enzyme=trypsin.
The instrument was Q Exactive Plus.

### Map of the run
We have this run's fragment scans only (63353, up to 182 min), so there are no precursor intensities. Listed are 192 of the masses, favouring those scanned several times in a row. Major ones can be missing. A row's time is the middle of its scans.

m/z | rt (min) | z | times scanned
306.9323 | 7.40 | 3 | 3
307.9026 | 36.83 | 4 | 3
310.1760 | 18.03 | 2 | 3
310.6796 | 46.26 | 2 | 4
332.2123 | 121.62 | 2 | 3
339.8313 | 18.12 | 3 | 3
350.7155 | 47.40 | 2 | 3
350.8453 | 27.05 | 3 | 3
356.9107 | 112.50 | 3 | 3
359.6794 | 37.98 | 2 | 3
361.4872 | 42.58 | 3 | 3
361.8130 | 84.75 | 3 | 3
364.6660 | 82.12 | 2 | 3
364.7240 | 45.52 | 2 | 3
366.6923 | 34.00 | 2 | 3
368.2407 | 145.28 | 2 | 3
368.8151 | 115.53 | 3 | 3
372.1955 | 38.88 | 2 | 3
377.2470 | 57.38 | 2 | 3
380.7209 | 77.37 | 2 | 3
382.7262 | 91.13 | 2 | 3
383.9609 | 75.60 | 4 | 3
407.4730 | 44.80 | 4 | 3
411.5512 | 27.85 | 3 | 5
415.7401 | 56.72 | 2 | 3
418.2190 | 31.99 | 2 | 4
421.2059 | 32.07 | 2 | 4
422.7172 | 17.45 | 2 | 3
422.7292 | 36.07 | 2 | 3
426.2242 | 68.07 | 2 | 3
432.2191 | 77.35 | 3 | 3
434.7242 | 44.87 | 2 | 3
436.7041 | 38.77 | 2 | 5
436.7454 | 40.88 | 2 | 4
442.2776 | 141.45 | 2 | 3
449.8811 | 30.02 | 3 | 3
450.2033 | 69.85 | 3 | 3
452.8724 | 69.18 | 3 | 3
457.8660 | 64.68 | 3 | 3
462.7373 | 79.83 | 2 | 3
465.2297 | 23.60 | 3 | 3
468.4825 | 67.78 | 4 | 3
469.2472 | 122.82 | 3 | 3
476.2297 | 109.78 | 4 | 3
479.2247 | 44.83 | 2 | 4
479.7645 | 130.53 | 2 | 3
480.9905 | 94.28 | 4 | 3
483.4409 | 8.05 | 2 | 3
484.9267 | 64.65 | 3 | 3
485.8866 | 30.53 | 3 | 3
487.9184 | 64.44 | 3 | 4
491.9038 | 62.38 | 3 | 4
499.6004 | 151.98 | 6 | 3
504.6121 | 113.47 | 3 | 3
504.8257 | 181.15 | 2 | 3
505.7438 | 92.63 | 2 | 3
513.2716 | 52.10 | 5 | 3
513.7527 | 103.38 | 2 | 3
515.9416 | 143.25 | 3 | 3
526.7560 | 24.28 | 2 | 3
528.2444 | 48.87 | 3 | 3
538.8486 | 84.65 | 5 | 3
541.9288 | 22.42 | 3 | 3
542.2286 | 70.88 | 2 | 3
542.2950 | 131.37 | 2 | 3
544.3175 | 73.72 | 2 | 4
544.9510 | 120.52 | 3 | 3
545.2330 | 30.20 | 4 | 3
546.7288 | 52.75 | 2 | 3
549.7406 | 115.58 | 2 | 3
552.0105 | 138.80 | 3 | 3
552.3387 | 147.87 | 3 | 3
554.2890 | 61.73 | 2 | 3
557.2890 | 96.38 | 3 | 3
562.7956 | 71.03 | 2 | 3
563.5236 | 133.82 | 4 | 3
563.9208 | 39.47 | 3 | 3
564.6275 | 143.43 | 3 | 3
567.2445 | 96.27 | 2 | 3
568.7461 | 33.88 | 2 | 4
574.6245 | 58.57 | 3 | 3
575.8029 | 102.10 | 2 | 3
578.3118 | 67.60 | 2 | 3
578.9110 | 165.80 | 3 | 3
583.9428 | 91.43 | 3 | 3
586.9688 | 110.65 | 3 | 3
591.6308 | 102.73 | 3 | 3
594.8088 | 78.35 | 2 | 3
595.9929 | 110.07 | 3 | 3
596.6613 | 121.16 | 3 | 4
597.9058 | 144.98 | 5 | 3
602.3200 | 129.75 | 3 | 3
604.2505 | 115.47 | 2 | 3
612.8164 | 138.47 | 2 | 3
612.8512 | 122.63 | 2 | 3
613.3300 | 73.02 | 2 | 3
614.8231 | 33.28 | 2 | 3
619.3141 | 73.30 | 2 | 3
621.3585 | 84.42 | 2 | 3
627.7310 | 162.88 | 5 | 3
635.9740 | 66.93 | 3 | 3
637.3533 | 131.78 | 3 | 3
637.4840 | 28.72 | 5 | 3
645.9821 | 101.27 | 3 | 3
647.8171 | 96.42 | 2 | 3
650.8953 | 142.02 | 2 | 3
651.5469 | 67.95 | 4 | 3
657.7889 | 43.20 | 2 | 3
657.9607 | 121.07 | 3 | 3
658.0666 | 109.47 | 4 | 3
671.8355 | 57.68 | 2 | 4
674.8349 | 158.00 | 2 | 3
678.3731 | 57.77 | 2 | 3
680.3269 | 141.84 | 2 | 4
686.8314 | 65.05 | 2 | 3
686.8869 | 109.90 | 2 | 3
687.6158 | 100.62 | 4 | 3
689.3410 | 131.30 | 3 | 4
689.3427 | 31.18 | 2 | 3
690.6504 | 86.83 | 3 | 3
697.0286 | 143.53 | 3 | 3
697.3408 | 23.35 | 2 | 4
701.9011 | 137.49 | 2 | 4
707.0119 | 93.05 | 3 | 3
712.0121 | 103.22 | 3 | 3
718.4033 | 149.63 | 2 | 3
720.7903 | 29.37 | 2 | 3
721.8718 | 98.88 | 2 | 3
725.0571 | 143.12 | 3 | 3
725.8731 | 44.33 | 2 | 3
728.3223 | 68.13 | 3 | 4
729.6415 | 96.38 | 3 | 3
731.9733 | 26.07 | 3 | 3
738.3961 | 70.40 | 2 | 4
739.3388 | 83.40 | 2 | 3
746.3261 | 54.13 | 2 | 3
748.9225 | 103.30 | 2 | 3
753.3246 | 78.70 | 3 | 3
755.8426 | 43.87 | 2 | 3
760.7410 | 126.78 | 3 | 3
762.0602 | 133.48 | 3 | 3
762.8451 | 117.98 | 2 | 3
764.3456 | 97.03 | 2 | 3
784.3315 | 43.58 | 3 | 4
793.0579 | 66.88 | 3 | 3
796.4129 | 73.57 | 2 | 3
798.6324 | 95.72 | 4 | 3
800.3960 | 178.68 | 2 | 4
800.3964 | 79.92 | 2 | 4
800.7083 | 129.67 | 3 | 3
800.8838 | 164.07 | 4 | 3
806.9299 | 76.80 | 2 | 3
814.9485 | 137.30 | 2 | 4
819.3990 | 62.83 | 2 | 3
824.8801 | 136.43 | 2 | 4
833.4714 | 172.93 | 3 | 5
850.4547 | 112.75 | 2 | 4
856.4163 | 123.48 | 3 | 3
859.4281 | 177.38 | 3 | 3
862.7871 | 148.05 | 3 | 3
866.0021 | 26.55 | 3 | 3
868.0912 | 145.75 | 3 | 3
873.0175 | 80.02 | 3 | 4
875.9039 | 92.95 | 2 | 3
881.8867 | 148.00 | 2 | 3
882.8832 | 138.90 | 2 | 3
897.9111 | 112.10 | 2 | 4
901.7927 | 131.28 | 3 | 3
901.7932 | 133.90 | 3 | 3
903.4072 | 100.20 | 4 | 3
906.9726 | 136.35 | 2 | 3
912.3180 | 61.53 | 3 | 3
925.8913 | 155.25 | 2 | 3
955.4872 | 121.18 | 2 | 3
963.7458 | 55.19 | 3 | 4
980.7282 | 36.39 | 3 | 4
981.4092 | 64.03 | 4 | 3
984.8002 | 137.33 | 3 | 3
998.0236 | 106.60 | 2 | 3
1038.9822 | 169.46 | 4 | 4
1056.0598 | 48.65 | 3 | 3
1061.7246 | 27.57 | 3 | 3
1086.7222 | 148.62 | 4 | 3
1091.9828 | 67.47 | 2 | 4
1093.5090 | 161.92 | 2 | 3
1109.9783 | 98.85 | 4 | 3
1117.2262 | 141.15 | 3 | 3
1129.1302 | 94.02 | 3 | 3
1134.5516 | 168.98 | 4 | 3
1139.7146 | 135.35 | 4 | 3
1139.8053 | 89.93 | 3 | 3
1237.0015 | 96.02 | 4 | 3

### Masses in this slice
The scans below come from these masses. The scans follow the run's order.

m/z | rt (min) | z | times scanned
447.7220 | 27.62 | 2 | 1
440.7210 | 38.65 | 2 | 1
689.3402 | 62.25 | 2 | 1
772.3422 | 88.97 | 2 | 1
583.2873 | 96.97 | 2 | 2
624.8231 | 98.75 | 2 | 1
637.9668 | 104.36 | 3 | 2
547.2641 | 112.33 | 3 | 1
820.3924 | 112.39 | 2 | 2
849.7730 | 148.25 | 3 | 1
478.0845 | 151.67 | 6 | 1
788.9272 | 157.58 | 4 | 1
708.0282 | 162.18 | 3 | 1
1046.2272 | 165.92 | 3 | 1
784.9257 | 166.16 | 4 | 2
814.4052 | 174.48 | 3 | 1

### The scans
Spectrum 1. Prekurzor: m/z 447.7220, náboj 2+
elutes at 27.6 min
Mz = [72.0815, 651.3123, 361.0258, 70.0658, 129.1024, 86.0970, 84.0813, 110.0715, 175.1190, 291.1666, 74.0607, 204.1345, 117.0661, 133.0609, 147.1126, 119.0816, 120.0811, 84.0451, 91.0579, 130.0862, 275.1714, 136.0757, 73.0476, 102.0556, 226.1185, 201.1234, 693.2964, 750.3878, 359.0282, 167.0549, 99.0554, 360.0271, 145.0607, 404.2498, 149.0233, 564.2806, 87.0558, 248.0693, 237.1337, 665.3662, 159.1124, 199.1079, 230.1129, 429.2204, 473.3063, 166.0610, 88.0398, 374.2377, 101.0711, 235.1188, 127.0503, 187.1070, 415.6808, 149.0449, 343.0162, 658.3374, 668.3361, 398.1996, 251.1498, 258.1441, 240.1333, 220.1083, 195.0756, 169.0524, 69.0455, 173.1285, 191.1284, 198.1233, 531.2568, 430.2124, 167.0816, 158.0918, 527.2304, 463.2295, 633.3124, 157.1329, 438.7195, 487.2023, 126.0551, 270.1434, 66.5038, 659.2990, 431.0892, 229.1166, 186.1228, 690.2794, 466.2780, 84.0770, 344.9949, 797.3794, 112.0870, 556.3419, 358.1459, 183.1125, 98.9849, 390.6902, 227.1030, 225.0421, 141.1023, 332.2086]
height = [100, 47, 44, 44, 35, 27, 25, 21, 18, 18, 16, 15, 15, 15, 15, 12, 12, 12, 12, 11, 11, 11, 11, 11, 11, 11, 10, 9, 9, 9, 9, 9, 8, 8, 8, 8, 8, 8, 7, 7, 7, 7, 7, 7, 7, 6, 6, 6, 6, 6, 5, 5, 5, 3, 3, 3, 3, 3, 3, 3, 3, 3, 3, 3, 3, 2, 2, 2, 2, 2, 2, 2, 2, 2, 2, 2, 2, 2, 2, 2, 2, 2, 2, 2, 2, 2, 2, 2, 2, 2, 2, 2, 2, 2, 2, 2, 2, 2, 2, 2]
Possible identities:
1. GSVSC[Carbamidomethyl]ISGK - 0.50
2. GSVSC[Carbamidomethyl]LSGK - 0.50
Peak annotations under the best match:
ion	m/z
imm. V	72.0815
imm. K-17	84.0813
imm. L/I	86.0970
a2	117.0661
b2-18	127.0503
y1-18	129.1024
y1-17	130.0862
b2	145.0607
y1	147.1126
y2-18	186.1228
y2-17	187.1070
y2	204.1345
b3-18	226.1185
int ISG-18	240.1333
int ISG	258.1441
y3	291.1666
y4	404.2498
precursor-18(2+)	438.7195
y5	564.2806
y6	651.3123
y7	750.3878

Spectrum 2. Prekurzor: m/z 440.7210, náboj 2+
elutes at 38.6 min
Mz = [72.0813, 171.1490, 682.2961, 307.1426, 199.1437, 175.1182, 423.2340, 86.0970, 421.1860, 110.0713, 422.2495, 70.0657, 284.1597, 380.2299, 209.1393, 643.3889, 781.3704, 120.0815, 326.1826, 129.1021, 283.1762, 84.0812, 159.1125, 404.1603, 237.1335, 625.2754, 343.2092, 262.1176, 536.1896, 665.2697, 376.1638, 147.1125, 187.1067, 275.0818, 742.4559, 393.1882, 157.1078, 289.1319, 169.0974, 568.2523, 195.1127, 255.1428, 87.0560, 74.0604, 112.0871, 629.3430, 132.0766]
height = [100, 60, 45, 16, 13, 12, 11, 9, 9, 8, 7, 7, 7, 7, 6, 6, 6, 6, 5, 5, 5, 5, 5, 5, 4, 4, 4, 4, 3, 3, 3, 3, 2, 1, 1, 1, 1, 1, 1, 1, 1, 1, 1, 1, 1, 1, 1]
Possible identities:
1. VVGGFNC[Carbamidomethyl]K - 0.99
Peak annotations:
ion	m/z
imm. V	72.0813
imm. K-17	84.0812
imm. N	87.0560
imm. F	120.0815
y1-18	129.1021
y1	147.1125
a2	171.1490
b2	199.1437
int FN	262.1176
int NC[Carbamidomethyl]	275.0818
y2-18	289.1319
y2	307.1426
int GGFN	376.1638
y3-17	404.1603
y3	421.1860
y4	568.2523
y5	625.2754
y6-17	665.2697
y6	682.2961
y7	781.3704

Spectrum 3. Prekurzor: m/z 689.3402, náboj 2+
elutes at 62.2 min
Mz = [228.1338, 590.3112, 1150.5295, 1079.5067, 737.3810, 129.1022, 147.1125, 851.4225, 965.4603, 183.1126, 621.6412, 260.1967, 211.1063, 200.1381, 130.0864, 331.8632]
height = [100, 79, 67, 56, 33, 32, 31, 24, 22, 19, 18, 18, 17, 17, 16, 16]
Possible identities:
1. INANNNFSNEIK - 0.99
Peak annotations:
ion	m/z
y1-18	129.1022
y1-17	130.0864
y1	147.1125
a2	200.1381
b2-17	211.1063
b2	228.1338
y2	260.1967
y5	590.3112
y6	737.3810
y7	851.4225
y8	965.4603
y9	1079.5067

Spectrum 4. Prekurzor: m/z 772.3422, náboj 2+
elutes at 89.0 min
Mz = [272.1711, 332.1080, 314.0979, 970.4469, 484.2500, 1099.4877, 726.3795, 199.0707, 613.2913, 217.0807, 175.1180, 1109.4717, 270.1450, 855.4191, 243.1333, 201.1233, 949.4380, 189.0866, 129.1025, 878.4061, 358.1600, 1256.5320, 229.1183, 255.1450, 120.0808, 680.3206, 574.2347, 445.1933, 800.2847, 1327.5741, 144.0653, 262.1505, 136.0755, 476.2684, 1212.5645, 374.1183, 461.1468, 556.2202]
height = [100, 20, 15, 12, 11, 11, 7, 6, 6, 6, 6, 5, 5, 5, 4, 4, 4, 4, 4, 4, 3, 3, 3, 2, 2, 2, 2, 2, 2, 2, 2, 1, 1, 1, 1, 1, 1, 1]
Possible identities:
1. DTDLEDELEPDPR - 0.99
Peak annotations:
ion	m/z
y1	175.1180
a2	189.0866
b2-18	199.0707
int DL-28	201.1233
b2	217.0807
int DL	229.1183
int LE	243.1333
y2-17	255.1450
y2	272.1711
b3-18	314.0979
b3	332.1080
int DLE	358.1600
int EDE	374.1183
b4	445.1933
y4	484.2500
b5-18	556.2202
b5	574.2347
y5	613.2913
y6	726.3795
b7-18	800.2847
y7	855.4191
y8	970.4469
y9	1099.4877
y10	1212.5645

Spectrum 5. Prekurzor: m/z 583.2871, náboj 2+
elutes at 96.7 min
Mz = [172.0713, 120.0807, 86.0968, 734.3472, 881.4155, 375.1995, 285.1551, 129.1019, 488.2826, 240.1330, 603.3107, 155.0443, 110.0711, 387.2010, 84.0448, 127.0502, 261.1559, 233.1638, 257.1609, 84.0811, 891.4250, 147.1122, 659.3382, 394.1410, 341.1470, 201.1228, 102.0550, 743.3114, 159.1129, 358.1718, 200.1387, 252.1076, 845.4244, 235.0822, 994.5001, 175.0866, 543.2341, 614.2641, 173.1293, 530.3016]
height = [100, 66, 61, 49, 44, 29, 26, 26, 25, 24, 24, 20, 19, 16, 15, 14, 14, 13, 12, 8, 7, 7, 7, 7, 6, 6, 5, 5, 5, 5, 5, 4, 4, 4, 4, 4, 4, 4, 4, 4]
Possible identities:
1. GNLFMDINNK - 0.99
Peak annotations:
ion	m/z
imm. K-17	84.0811
imm. L/I	86.0968
imm. F	120.0807
y1-18	129.1019
y1	147.1122
b2-17	155.0443
b2	172.0713
a3	257.1609
y2	261.1559
b3	285.1551
y3-17	358.1718
y3	375.1995
int FMD	394.1410
y4	488.2826
y5	603.3107
y6	734.3472
y7	881.4155
y8	994.5001

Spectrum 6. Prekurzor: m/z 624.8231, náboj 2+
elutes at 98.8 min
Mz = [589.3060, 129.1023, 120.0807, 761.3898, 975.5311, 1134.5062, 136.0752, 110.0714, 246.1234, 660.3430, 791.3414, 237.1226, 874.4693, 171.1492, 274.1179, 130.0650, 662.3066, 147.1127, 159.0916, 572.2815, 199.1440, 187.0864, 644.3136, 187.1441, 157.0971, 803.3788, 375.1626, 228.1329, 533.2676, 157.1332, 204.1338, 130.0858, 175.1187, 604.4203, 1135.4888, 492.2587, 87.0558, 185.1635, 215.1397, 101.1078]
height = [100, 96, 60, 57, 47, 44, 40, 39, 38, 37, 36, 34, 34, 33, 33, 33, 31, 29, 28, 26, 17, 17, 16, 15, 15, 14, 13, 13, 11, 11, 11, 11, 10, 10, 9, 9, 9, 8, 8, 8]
Possible identities:
1. SWTLTAPPGYR - 0.99
Peak annotations:
ion	m/z
imm. Y	136.0752
imm. W	159.0916
y1	175.1187
int TL-28	187.1441
int TL	215.1397
a2	246.1234
b2	274.1179
b3	375.1626
y4	492.2587
y5-17	572.2815
b5	589.3060
b6	660.3430
y7	761.3898
y8	874.4693
y9	975.5311

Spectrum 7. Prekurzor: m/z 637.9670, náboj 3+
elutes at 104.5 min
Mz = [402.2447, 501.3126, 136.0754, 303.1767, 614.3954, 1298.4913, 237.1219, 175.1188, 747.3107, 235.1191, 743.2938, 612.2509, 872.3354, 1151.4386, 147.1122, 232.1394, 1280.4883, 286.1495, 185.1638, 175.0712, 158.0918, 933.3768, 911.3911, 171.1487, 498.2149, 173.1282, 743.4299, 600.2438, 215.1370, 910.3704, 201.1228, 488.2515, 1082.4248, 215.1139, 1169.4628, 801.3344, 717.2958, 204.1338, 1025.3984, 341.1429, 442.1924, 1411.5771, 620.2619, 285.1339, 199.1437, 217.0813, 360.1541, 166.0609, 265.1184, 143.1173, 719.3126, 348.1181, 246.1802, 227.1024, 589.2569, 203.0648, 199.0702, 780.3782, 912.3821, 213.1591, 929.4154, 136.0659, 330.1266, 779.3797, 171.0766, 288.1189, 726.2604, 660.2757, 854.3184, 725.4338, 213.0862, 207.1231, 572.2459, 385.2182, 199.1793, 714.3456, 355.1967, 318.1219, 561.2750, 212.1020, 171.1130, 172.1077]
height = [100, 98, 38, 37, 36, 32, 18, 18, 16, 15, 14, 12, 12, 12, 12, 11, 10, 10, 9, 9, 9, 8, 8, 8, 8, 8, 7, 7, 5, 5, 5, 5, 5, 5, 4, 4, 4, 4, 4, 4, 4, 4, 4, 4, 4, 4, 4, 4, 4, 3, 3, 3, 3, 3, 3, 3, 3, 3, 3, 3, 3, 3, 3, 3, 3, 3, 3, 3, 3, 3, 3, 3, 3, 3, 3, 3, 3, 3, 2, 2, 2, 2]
Possible identities:
1. N[Deamidated]SYPHFYDGSEIVVAGR - 0.99
Peak annotations:
ion	m/z
imm. Y	136.0754
int VA-28	143.1173
y1-17	158.0918
int VA	171.1130
int VV-28	171.1487
a2	175.0712
y1	175.1188
int IV-28	185.1638
int SE-18	199.0702
int VV	199.1437
b2	203.0648
int PH-28	207.1231
int IV	213.1591
y2-17	215.1139
int SE	217.0813
y2	232.1394
int PH	235.1191
int HF	285.1339
y3-17	286.1495
y3	303.1767
b3-18	348.1181
y4-17	385.2182
y4	402.2447
y5	501.3126
a5	572.2459
b5	600.2438
y6	614.3954
int PHFYD	660.2757
int PHFYDG	717.2958
a6	719.3126
y7-18	725.4338
y7	743.4299
b6	747.3107
b7	910.3704
b8	1025.3984
b9	1082.4248
b10-18	1151.4386
b10	1169.4628
b11-18	1280.4883
b11	1298.4913
b12	1411.5771

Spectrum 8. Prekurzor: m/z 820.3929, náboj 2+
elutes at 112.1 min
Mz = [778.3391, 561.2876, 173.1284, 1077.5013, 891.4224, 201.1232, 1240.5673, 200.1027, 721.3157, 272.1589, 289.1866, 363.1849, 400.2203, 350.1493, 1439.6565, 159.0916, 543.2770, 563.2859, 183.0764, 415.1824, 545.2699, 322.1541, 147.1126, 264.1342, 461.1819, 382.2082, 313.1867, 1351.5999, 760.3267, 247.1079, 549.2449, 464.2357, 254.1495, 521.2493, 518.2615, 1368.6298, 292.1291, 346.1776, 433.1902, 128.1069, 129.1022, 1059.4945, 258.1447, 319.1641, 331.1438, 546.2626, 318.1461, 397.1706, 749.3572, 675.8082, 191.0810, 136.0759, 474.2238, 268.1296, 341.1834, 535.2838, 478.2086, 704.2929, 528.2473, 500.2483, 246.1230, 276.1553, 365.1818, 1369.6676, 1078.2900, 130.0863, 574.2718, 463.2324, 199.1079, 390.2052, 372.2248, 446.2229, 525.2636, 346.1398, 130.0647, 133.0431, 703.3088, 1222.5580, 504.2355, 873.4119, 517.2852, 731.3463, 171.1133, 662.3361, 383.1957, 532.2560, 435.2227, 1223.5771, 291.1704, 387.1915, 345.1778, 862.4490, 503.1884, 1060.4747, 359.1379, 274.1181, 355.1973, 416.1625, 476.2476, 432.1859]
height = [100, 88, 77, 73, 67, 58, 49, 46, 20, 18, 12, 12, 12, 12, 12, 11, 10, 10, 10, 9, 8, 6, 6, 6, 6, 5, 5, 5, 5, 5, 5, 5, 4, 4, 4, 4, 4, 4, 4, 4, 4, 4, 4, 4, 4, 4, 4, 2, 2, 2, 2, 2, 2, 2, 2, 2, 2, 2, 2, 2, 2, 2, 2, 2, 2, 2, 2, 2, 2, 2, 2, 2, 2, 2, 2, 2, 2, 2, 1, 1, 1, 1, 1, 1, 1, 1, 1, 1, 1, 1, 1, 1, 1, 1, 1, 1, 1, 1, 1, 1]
Possible identities:
1. SIAQYWLGC[Carbamidomethyl]PTSEK - 0.99
Peak annotations:
ion	m/z
y1-18	129.1022
y1-17	130.0863
imm. C(cam)	133.0431
imm. Y	136.0759
y1	147.1126
imm. W	159.0916
int LG	171.1133
a2	173.1284
int PT	199.1079
int AQ	200.1027
b2	201.1232
b3-18	254.1495
y2-18	258.1447
int QY-28	264.1342
b3	272.1589
y2	276.1553
int QY	292.1291
int IAQ	313.1867
int YW-28	322.1541
int LGC[Carbamidomethyl]	331.1438
y3-18	345.1778
int YW	350.1493
int C[Carbamidomethyl]PT	359.1379
y3	363.1849
a4	372.2248
b4-18	382.2082
b4-17	383.1957
b4	400.2203
int PTSE	415.1824
int GC[Carbamidomethyl]PT	416.1625
y8(2+)	446.2229
int YWL	463.2324
y4	464.2357
int IAQY	476.2476
int QYW	478.2086
a5	535.2838
y5-18	543.2770
b5-18	545.2699
b5-17	546.2626
int AQYW	549.2449
y5	561.2876
b5	563.2859
y11-18(2+)	675.8082
y6-18	703.3088
y6-17	704.2929
y6	721.3157
b6-18	731.3463
b6	749.3572
y7-18	760.3267
y7	778.3391
b7	862.4490
y8-18	873.4119
y8	891.4224
y9-18	1059.4945
y9-17	1060.4747
y9	1077.5013
y10-18	1222.5580
y10	1240.5673
y11-17	1351.5999
y11	1368.6298
y12	1439.6565

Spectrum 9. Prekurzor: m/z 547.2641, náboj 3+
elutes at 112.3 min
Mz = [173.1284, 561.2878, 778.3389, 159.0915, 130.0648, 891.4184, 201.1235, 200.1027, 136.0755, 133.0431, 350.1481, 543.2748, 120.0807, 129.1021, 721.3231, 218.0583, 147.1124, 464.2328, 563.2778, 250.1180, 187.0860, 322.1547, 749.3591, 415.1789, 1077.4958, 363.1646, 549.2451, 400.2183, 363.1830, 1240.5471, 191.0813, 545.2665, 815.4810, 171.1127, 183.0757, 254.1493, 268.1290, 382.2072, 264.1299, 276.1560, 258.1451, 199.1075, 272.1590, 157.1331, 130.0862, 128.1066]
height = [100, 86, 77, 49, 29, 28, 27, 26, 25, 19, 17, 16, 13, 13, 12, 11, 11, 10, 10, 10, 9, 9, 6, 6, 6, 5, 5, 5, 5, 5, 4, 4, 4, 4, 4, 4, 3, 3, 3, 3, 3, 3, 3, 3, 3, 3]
Same neutral mass as scan 8, in a different charge state and at about the same time. Recurring here: scan 8's y3, y4, y5, y6, y7, y8, y9 and y10.
Possible identities:
1. SIAQYWLGC[Carbamidomethyl]PTSEK - 0.99
Peak annotations:
ion	m/z
y1-18	129.1021
y1-17	130.0862
imm. C(cam)	133.0431
imm. Y	136.0755
y1	147.1124
imm. W	159.0915
int LG	171.1127
a2	173.1284
int PT	199.1075
int AQ	200.1027
b2	201.1235
int GC[Carbamidomethyl]	218.0583
b3-18	254.1493
y2-18	258.1451
b3	272.1590
y2	276.1560
int YW-28	322.1547
int YW	350.1481
int AQY	363.1646
y3	363.1830
b4-18	382.2072
b4	400.2183
int PTSE	415.1789
y4	464.2328
y5-18	543.2748
b5-18	545.2665
int AQYW	549.2451
y5	561.2878
b5	563.2778
y6	721.3231
b6	749.3591
y7	778.3389
y8	891.4184
y9	1077.4958
y10	1240.5471

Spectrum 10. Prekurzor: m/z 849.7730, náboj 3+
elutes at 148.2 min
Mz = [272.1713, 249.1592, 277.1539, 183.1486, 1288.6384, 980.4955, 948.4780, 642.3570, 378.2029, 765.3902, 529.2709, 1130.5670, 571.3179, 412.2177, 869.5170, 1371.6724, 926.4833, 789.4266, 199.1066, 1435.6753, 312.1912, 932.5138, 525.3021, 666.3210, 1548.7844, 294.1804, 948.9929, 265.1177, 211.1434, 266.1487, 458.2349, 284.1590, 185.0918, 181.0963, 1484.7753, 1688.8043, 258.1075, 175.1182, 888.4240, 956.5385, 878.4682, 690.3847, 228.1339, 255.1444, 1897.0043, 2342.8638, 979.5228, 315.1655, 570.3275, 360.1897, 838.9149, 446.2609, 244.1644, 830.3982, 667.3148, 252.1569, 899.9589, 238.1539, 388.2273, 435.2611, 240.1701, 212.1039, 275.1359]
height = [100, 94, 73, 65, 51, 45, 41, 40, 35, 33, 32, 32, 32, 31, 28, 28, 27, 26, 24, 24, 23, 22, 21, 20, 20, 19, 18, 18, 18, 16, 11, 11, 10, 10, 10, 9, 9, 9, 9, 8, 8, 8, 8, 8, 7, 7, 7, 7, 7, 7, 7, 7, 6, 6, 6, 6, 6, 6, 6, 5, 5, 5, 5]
Possible identities:
1. IYTPIPSVQLM[Oxidation]GTGFHFLAGEPR - 0.99
Peak annotations:
ion	m/z
y1	175.1182
int TP-18	181.0963
int PI-28	183.1486
int PS	185.0918
int TP	199.1066
int PI	211.1434
int VQ	228.1339
a2	249.1592
y2-17	255.1444
int AGE	258.1075
int YT	265.1177
int PSV-18	266.1487
y2	272.1713
b2	277.1539
int PSV	284.1590
int TPI-18	294.1804
int TPI	312.1912
int SVQ	315.1655
b3-18	360.1897
b3	378.2029
int PSVQ	412.2177
y4	458.2349
int PSVQL	525.3021
y5	529.2709
b5-18	570.3275
y6	642.3570
y7	789.4266
y15-17(2+)	830.3982
y15(2+)	838.9149
y8	926.4833
y18(2+)	980.4955
y10	1130.5670
y12	1288.6384
y13-64	1371.6724
y13	1435.6753

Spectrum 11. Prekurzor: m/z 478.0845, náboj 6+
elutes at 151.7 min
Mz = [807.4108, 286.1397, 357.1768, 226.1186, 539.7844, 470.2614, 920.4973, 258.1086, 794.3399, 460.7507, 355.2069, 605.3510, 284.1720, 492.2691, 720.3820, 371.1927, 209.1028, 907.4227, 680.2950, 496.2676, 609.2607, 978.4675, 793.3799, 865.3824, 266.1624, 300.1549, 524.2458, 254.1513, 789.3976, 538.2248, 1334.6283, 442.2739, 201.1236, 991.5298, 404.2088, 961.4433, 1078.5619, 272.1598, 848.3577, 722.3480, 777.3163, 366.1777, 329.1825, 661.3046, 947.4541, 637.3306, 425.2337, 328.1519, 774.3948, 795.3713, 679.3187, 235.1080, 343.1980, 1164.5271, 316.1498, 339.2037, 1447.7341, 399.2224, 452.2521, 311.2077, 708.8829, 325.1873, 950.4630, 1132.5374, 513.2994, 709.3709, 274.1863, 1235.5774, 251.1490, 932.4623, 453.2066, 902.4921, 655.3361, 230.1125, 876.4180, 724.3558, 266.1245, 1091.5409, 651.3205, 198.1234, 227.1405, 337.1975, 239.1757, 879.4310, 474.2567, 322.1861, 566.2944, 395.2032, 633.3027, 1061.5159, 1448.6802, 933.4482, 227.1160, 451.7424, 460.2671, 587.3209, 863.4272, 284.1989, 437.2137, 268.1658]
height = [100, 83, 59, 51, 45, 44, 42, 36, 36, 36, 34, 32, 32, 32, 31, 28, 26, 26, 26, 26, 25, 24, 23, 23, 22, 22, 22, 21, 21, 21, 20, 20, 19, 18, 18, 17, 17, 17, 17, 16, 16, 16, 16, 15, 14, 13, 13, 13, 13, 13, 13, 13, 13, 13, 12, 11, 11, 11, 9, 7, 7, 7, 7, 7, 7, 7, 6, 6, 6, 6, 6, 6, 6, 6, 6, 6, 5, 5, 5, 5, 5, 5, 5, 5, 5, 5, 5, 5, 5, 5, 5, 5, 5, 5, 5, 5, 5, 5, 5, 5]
Possible identities:
1. VADALANAAGHLDDLPGALSALSDLHAHK - 0.99
Peak annotations:
ion	m/z
int LS	201.1236
int HA	209.1028
int PGA	226.1186
int HL	251.1490
int ALS-18	254.1513
int ADA	258.1086
int AGH	266.1245
y2-18	266.1624
int LPG	268.1658
int ALS	272.1598
y2	284.1720
b3	286.1397
int DAL	300.1549
int LSD	316.1498
int LHA	322.1861
a4	329.1825
y3-18	337.1975
int LPGA	339.2037
int ALSA	343.1980
y3	355.2069
b4	357.1768
int HLD	366.1777
int ADAL	371.1927
y7-18(2+)	395.2032
y7(2+)	404.2088
int DLHA	437.2137
y8-18(2+)	451.7424
b5-18	452.2521
int SDLH	453.2066
y8(2+)	460.7507
b5	470.2614
y4-18	474.2567
y4	492.2691
y9(2+)	496.2676
y10(2+)	539.7844
y11-18(2+)	587.3209
y5	605.3510
b7-18	637.3306
b7	655.3361
y14(2+)	708.8829
y6	720.3820
b15(2+)	724.3558
y7-18	789.3976
y7	807.4108
y8-18	902.4921
y8	920.4973
y9	991.5298
y10	1078.5619
b14	1334.6283

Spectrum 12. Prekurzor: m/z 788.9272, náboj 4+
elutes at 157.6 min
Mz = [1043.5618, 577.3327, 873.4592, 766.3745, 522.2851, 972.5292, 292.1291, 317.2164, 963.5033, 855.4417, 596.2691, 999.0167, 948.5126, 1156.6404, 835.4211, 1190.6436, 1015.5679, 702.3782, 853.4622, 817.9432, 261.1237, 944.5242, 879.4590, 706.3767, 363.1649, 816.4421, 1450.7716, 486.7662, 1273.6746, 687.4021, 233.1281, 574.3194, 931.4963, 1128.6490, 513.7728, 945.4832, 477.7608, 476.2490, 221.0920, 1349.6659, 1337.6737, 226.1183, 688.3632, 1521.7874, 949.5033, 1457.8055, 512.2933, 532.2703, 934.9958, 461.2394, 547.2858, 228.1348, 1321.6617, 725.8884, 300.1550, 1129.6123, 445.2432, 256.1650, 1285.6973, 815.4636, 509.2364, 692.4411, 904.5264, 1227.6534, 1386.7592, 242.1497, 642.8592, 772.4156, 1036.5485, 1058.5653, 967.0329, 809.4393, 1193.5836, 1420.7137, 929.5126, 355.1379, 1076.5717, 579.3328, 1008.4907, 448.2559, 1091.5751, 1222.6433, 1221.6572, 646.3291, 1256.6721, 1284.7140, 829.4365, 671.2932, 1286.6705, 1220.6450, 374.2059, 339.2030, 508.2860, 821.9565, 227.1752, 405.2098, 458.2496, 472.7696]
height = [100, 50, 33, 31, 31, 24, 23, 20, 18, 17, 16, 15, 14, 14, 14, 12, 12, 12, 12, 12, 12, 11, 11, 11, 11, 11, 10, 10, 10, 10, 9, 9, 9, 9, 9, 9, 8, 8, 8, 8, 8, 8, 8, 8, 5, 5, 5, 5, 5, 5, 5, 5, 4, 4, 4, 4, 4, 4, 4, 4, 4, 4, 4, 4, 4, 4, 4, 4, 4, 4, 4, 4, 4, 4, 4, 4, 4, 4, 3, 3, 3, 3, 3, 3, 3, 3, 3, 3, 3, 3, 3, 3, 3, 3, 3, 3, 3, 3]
Possible identities:
1. NLQRPYTVAIAGYALALM[Oxidation]NKLEEPYLGK - 0.99
Peak annotations:
ion	m/z
int GY	221.0920
b2	228.1348
int PY-28	233.1281
int LQ	242.1497
int AIA	256.1650
int PY	261.1237
int AGY	292.1291
y3	317.2164
int AGYA	363.1649
int PYL	374.2059
int IAGY	405.2098
int PYTV	461.2394
b8-18(2+)	477.7608
b8(2+)	486.7662
b4	512.2933
b9-17(2+)	513.7728
b9(2+)	522.2851
y5	577.3327
b12(2+)	642.8592
y6-18	688.3632
y6	706.3767
y12(2+)	725.8884
b6	772.4156
y14-17(2+)	809.4393
b15(2+)	816.4421
y14(2+)	817.9432
y7	835.4211
y15(2+)	853.4622
b7-18	855.4417
b7	873.4592
y16(2+)	934.9958
a8	944.5242
y8	948.5126
y17(2+)	963.5033
b8	972.5292
y18(2+)	999.0167
a9	1015.5679
b9	1043.5618
a10	1128.6490
b10	1156.6404
y10	1190.6436
y11-64	1273.6746
b12	1284.7140
y11	1337.6737
y12-64	1386.7592
y12	1450.7716
y13-64	1457.8055
y13	1521.7874

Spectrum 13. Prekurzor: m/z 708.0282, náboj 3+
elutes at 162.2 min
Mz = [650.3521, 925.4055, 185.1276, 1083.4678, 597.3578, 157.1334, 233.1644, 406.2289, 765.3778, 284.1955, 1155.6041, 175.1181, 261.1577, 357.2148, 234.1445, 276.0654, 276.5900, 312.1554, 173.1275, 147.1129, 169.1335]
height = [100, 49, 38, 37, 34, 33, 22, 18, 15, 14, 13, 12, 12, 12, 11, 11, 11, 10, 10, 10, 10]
Possible identities:
1. LAVLEAISEISAC[Carbamidomethyl]DPFTASK - 0.99
Peak annotations:
ion	m/z
y1	147.1129
a2	157.1334
b2	185.1276
y2	234.1445
int C[Carbamidomethyl]D	276.0654
b3	284.1955
y4	406.2289
b6	597.3578
y6	650.3521
y7	765.3778
y8	925.4055
y10	1083.4678

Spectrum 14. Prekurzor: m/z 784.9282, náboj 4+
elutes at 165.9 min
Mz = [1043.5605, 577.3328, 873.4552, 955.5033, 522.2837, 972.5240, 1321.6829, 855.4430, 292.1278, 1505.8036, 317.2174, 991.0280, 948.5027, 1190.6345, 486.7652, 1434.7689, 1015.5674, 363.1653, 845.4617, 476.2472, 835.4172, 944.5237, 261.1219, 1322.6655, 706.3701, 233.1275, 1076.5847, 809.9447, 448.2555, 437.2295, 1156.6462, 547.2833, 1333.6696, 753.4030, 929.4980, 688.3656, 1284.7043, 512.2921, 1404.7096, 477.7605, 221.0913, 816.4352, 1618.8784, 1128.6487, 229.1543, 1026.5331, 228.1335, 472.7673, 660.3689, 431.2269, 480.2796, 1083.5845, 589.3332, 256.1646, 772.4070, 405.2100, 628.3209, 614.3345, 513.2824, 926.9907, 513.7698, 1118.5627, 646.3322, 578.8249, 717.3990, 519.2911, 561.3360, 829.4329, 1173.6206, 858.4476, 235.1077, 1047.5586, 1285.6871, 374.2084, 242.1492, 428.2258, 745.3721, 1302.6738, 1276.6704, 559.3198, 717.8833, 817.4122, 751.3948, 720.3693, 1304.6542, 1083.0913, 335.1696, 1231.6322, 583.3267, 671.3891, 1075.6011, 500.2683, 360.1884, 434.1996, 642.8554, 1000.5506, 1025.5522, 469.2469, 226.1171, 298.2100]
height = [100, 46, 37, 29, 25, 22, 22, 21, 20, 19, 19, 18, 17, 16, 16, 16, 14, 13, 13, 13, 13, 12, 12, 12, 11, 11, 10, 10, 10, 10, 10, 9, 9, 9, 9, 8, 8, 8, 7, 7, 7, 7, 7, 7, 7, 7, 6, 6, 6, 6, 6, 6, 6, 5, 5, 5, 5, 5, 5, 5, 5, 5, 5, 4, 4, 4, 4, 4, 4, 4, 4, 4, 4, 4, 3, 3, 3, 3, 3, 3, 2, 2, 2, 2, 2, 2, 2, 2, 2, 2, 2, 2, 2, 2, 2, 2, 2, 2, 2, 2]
Against scan 12, this peptide measures about 16.00 Da lighter. Shared peaks include scan 12's b12, b12(2+), y3, y5, y6, y7, y8 and y10. Moved by the same mass, divided by the ion's charge: that scan's y11 to 1321.6829, y12 to 1434.7689, y12(2+) to 717.8833, y13 to 1505.8036, y14(2+) to 809.9447.
Possible identities:
1. NLQRPYTVAIAGYALALMNKLEEPYLGK - 0.99
Peak annotations:
ion	m/z
int GY	221.0913
b2	228.1335
int PY-28	233.1275
int YA	235.1077
int LQ	242.1492
int AIA	256.1646
int PY	261.1219
int AGY	292.1278
int LAL	298.2100
y3	317.2174
int AGYA	363.1653
int PYL	374.2084
int IAGY	405.2100
b7-18(2+)	428.2258
int PYLG	431.2269
b7(2+)	437.2295
b8-18(2+)	477.7605
y4	480.2796
b8(2+)	486.7652
int KLEE	500.2683
b4	512.2921
b9-18(2+)	513.2824
b9-17(2+)	513.7698
b9(2+)	522.2837
y5	577.3328
b10(2+)	578.8249
b12(2+)	642.8554
y6-18	688.3656
y6	706.3701
y12(2+)	717.8833
b14-17(2+)	751.3948
y13(2+)	753.4030
b6	772.4070
y14(2+)	809.9447
y7-18	817.4122
y7	835.4172
y15(2+)	845.4617
b7-18	855.4430
b7	873.4552
y16(2+)	926.9907
a8	944.5237
y8	948.5027
y17(2+)	955.5033
b8	972.5240
y18(2+)	991.0280
a9	1015.5674
b9-18	1025.5522
b9-17	1026.5331
b9	1043.5605
y19(2+)	1047.5586
y9	1076.5847
y20(2+)	1083.0913
y20(2+)+i	1083.5845
a10	1128.6487
b10	1156.6462
y10-17	1173.6206
y10	1190.6345
b12	1284.7043
y11-17	1304.6542
y11	1321.6829
y12	1434.7689
y13	1505.8036
y14	1618.8784

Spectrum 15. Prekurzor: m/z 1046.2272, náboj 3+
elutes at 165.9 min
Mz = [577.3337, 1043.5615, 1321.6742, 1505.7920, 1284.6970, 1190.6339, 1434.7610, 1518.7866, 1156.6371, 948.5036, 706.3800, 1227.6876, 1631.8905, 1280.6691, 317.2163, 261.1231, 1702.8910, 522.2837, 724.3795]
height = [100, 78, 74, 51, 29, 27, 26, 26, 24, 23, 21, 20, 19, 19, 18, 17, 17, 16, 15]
Same neutral mass as scan 14, at another charge and at about the same time. The peaks in common include scan 14's y3, y5, y6, y8, y10, y11, y12 and y13.
Possible identities:
1. NLQRPYTVAIAGYALALMNKLEEPYLGK - 0.90
Peak annotations:
ion	m/z
int PY	261.1231
y3	317.2163
b9(2+)	522.2837
y5	577.3337
y6	706.3800
b13(2+)	724.3795
y8	948.5036
b9	1043.5615
b10	1156.6371
y10	1190.6339
b11	1227.6876
b23(2+)	1280.6691
b12	1284.6970
y11	1321.6742
y12	1434.7610
y13	1505.7920
b14	1518.7866
b15	1631.8905
b16	1702.8910

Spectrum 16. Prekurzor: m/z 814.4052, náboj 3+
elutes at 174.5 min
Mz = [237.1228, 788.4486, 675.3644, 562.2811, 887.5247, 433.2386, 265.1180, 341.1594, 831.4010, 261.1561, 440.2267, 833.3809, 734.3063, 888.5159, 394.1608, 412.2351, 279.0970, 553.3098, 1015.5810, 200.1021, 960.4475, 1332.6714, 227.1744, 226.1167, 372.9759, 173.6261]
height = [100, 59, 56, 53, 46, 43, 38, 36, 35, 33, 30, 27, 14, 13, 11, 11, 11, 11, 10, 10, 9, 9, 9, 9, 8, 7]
Possible identities:
1. TYEPGWVLYDMAQVLLETANK - 0.99
Peak annotations:
ion	m/z
int AQ	200.1021
int LL	227.1744
a2	237.1228
y2	261.1561
b2	265.1180
int YD	279.0970
int PGW	341.1594
b3	394.1608
y4	433.2386
int PGWV	440.2267
int PGWVL	553.3098
y5	562.2811
y6	675.3644
b6	734.3063
y7	788.4486
b7	833.3809
y8	887.5247
y9	1015.5810
y12	1332.6714

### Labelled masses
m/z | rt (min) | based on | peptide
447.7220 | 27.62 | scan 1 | GSVSC[Carbamidomethyl]ISGK (I or L uncertain)
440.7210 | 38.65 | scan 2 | VVGGFNC[Carbamidomethyl]K
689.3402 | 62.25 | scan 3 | INANNNFSNEIK
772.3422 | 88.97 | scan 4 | DTDLEDELEPDPR
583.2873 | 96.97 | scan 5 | GNLFMDINNK
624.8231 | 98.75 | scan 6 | SWTLTAPPGYR
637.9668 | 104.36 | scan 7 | N[Deamidated]SYPHFYDGSEIVVAGR
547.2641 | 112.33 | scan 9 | SIAQYWLGC[Carbamidomethyl]PTSEK
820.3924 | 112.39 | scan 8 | SIAQYWLGC[Carbamidomethyl]PTSEK
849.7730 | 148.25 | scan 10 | IYTPIPSVQLM[Oxidation]GTGFHFLAGEPR
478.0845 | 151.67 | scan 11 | VADALANAAGHLDDLPGALSALSDLHAHK
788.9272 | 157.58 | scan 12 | NLQRPYTVAIAGYALALM[Oxidation]NKLEEPYLGK
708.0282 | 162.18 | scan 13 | LAVLEAISEISAC[Carbamidomethyl]DPFTASK
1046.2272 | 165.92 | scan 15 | NLQRPYTVAIAGYALALMNKLEEPYLGK
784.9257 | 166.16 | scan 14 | NLQRPYTVAIAGYALALMNKLEEPYLGK
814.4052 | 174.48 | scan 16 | TYEPGWVLYDMAQVLLETANK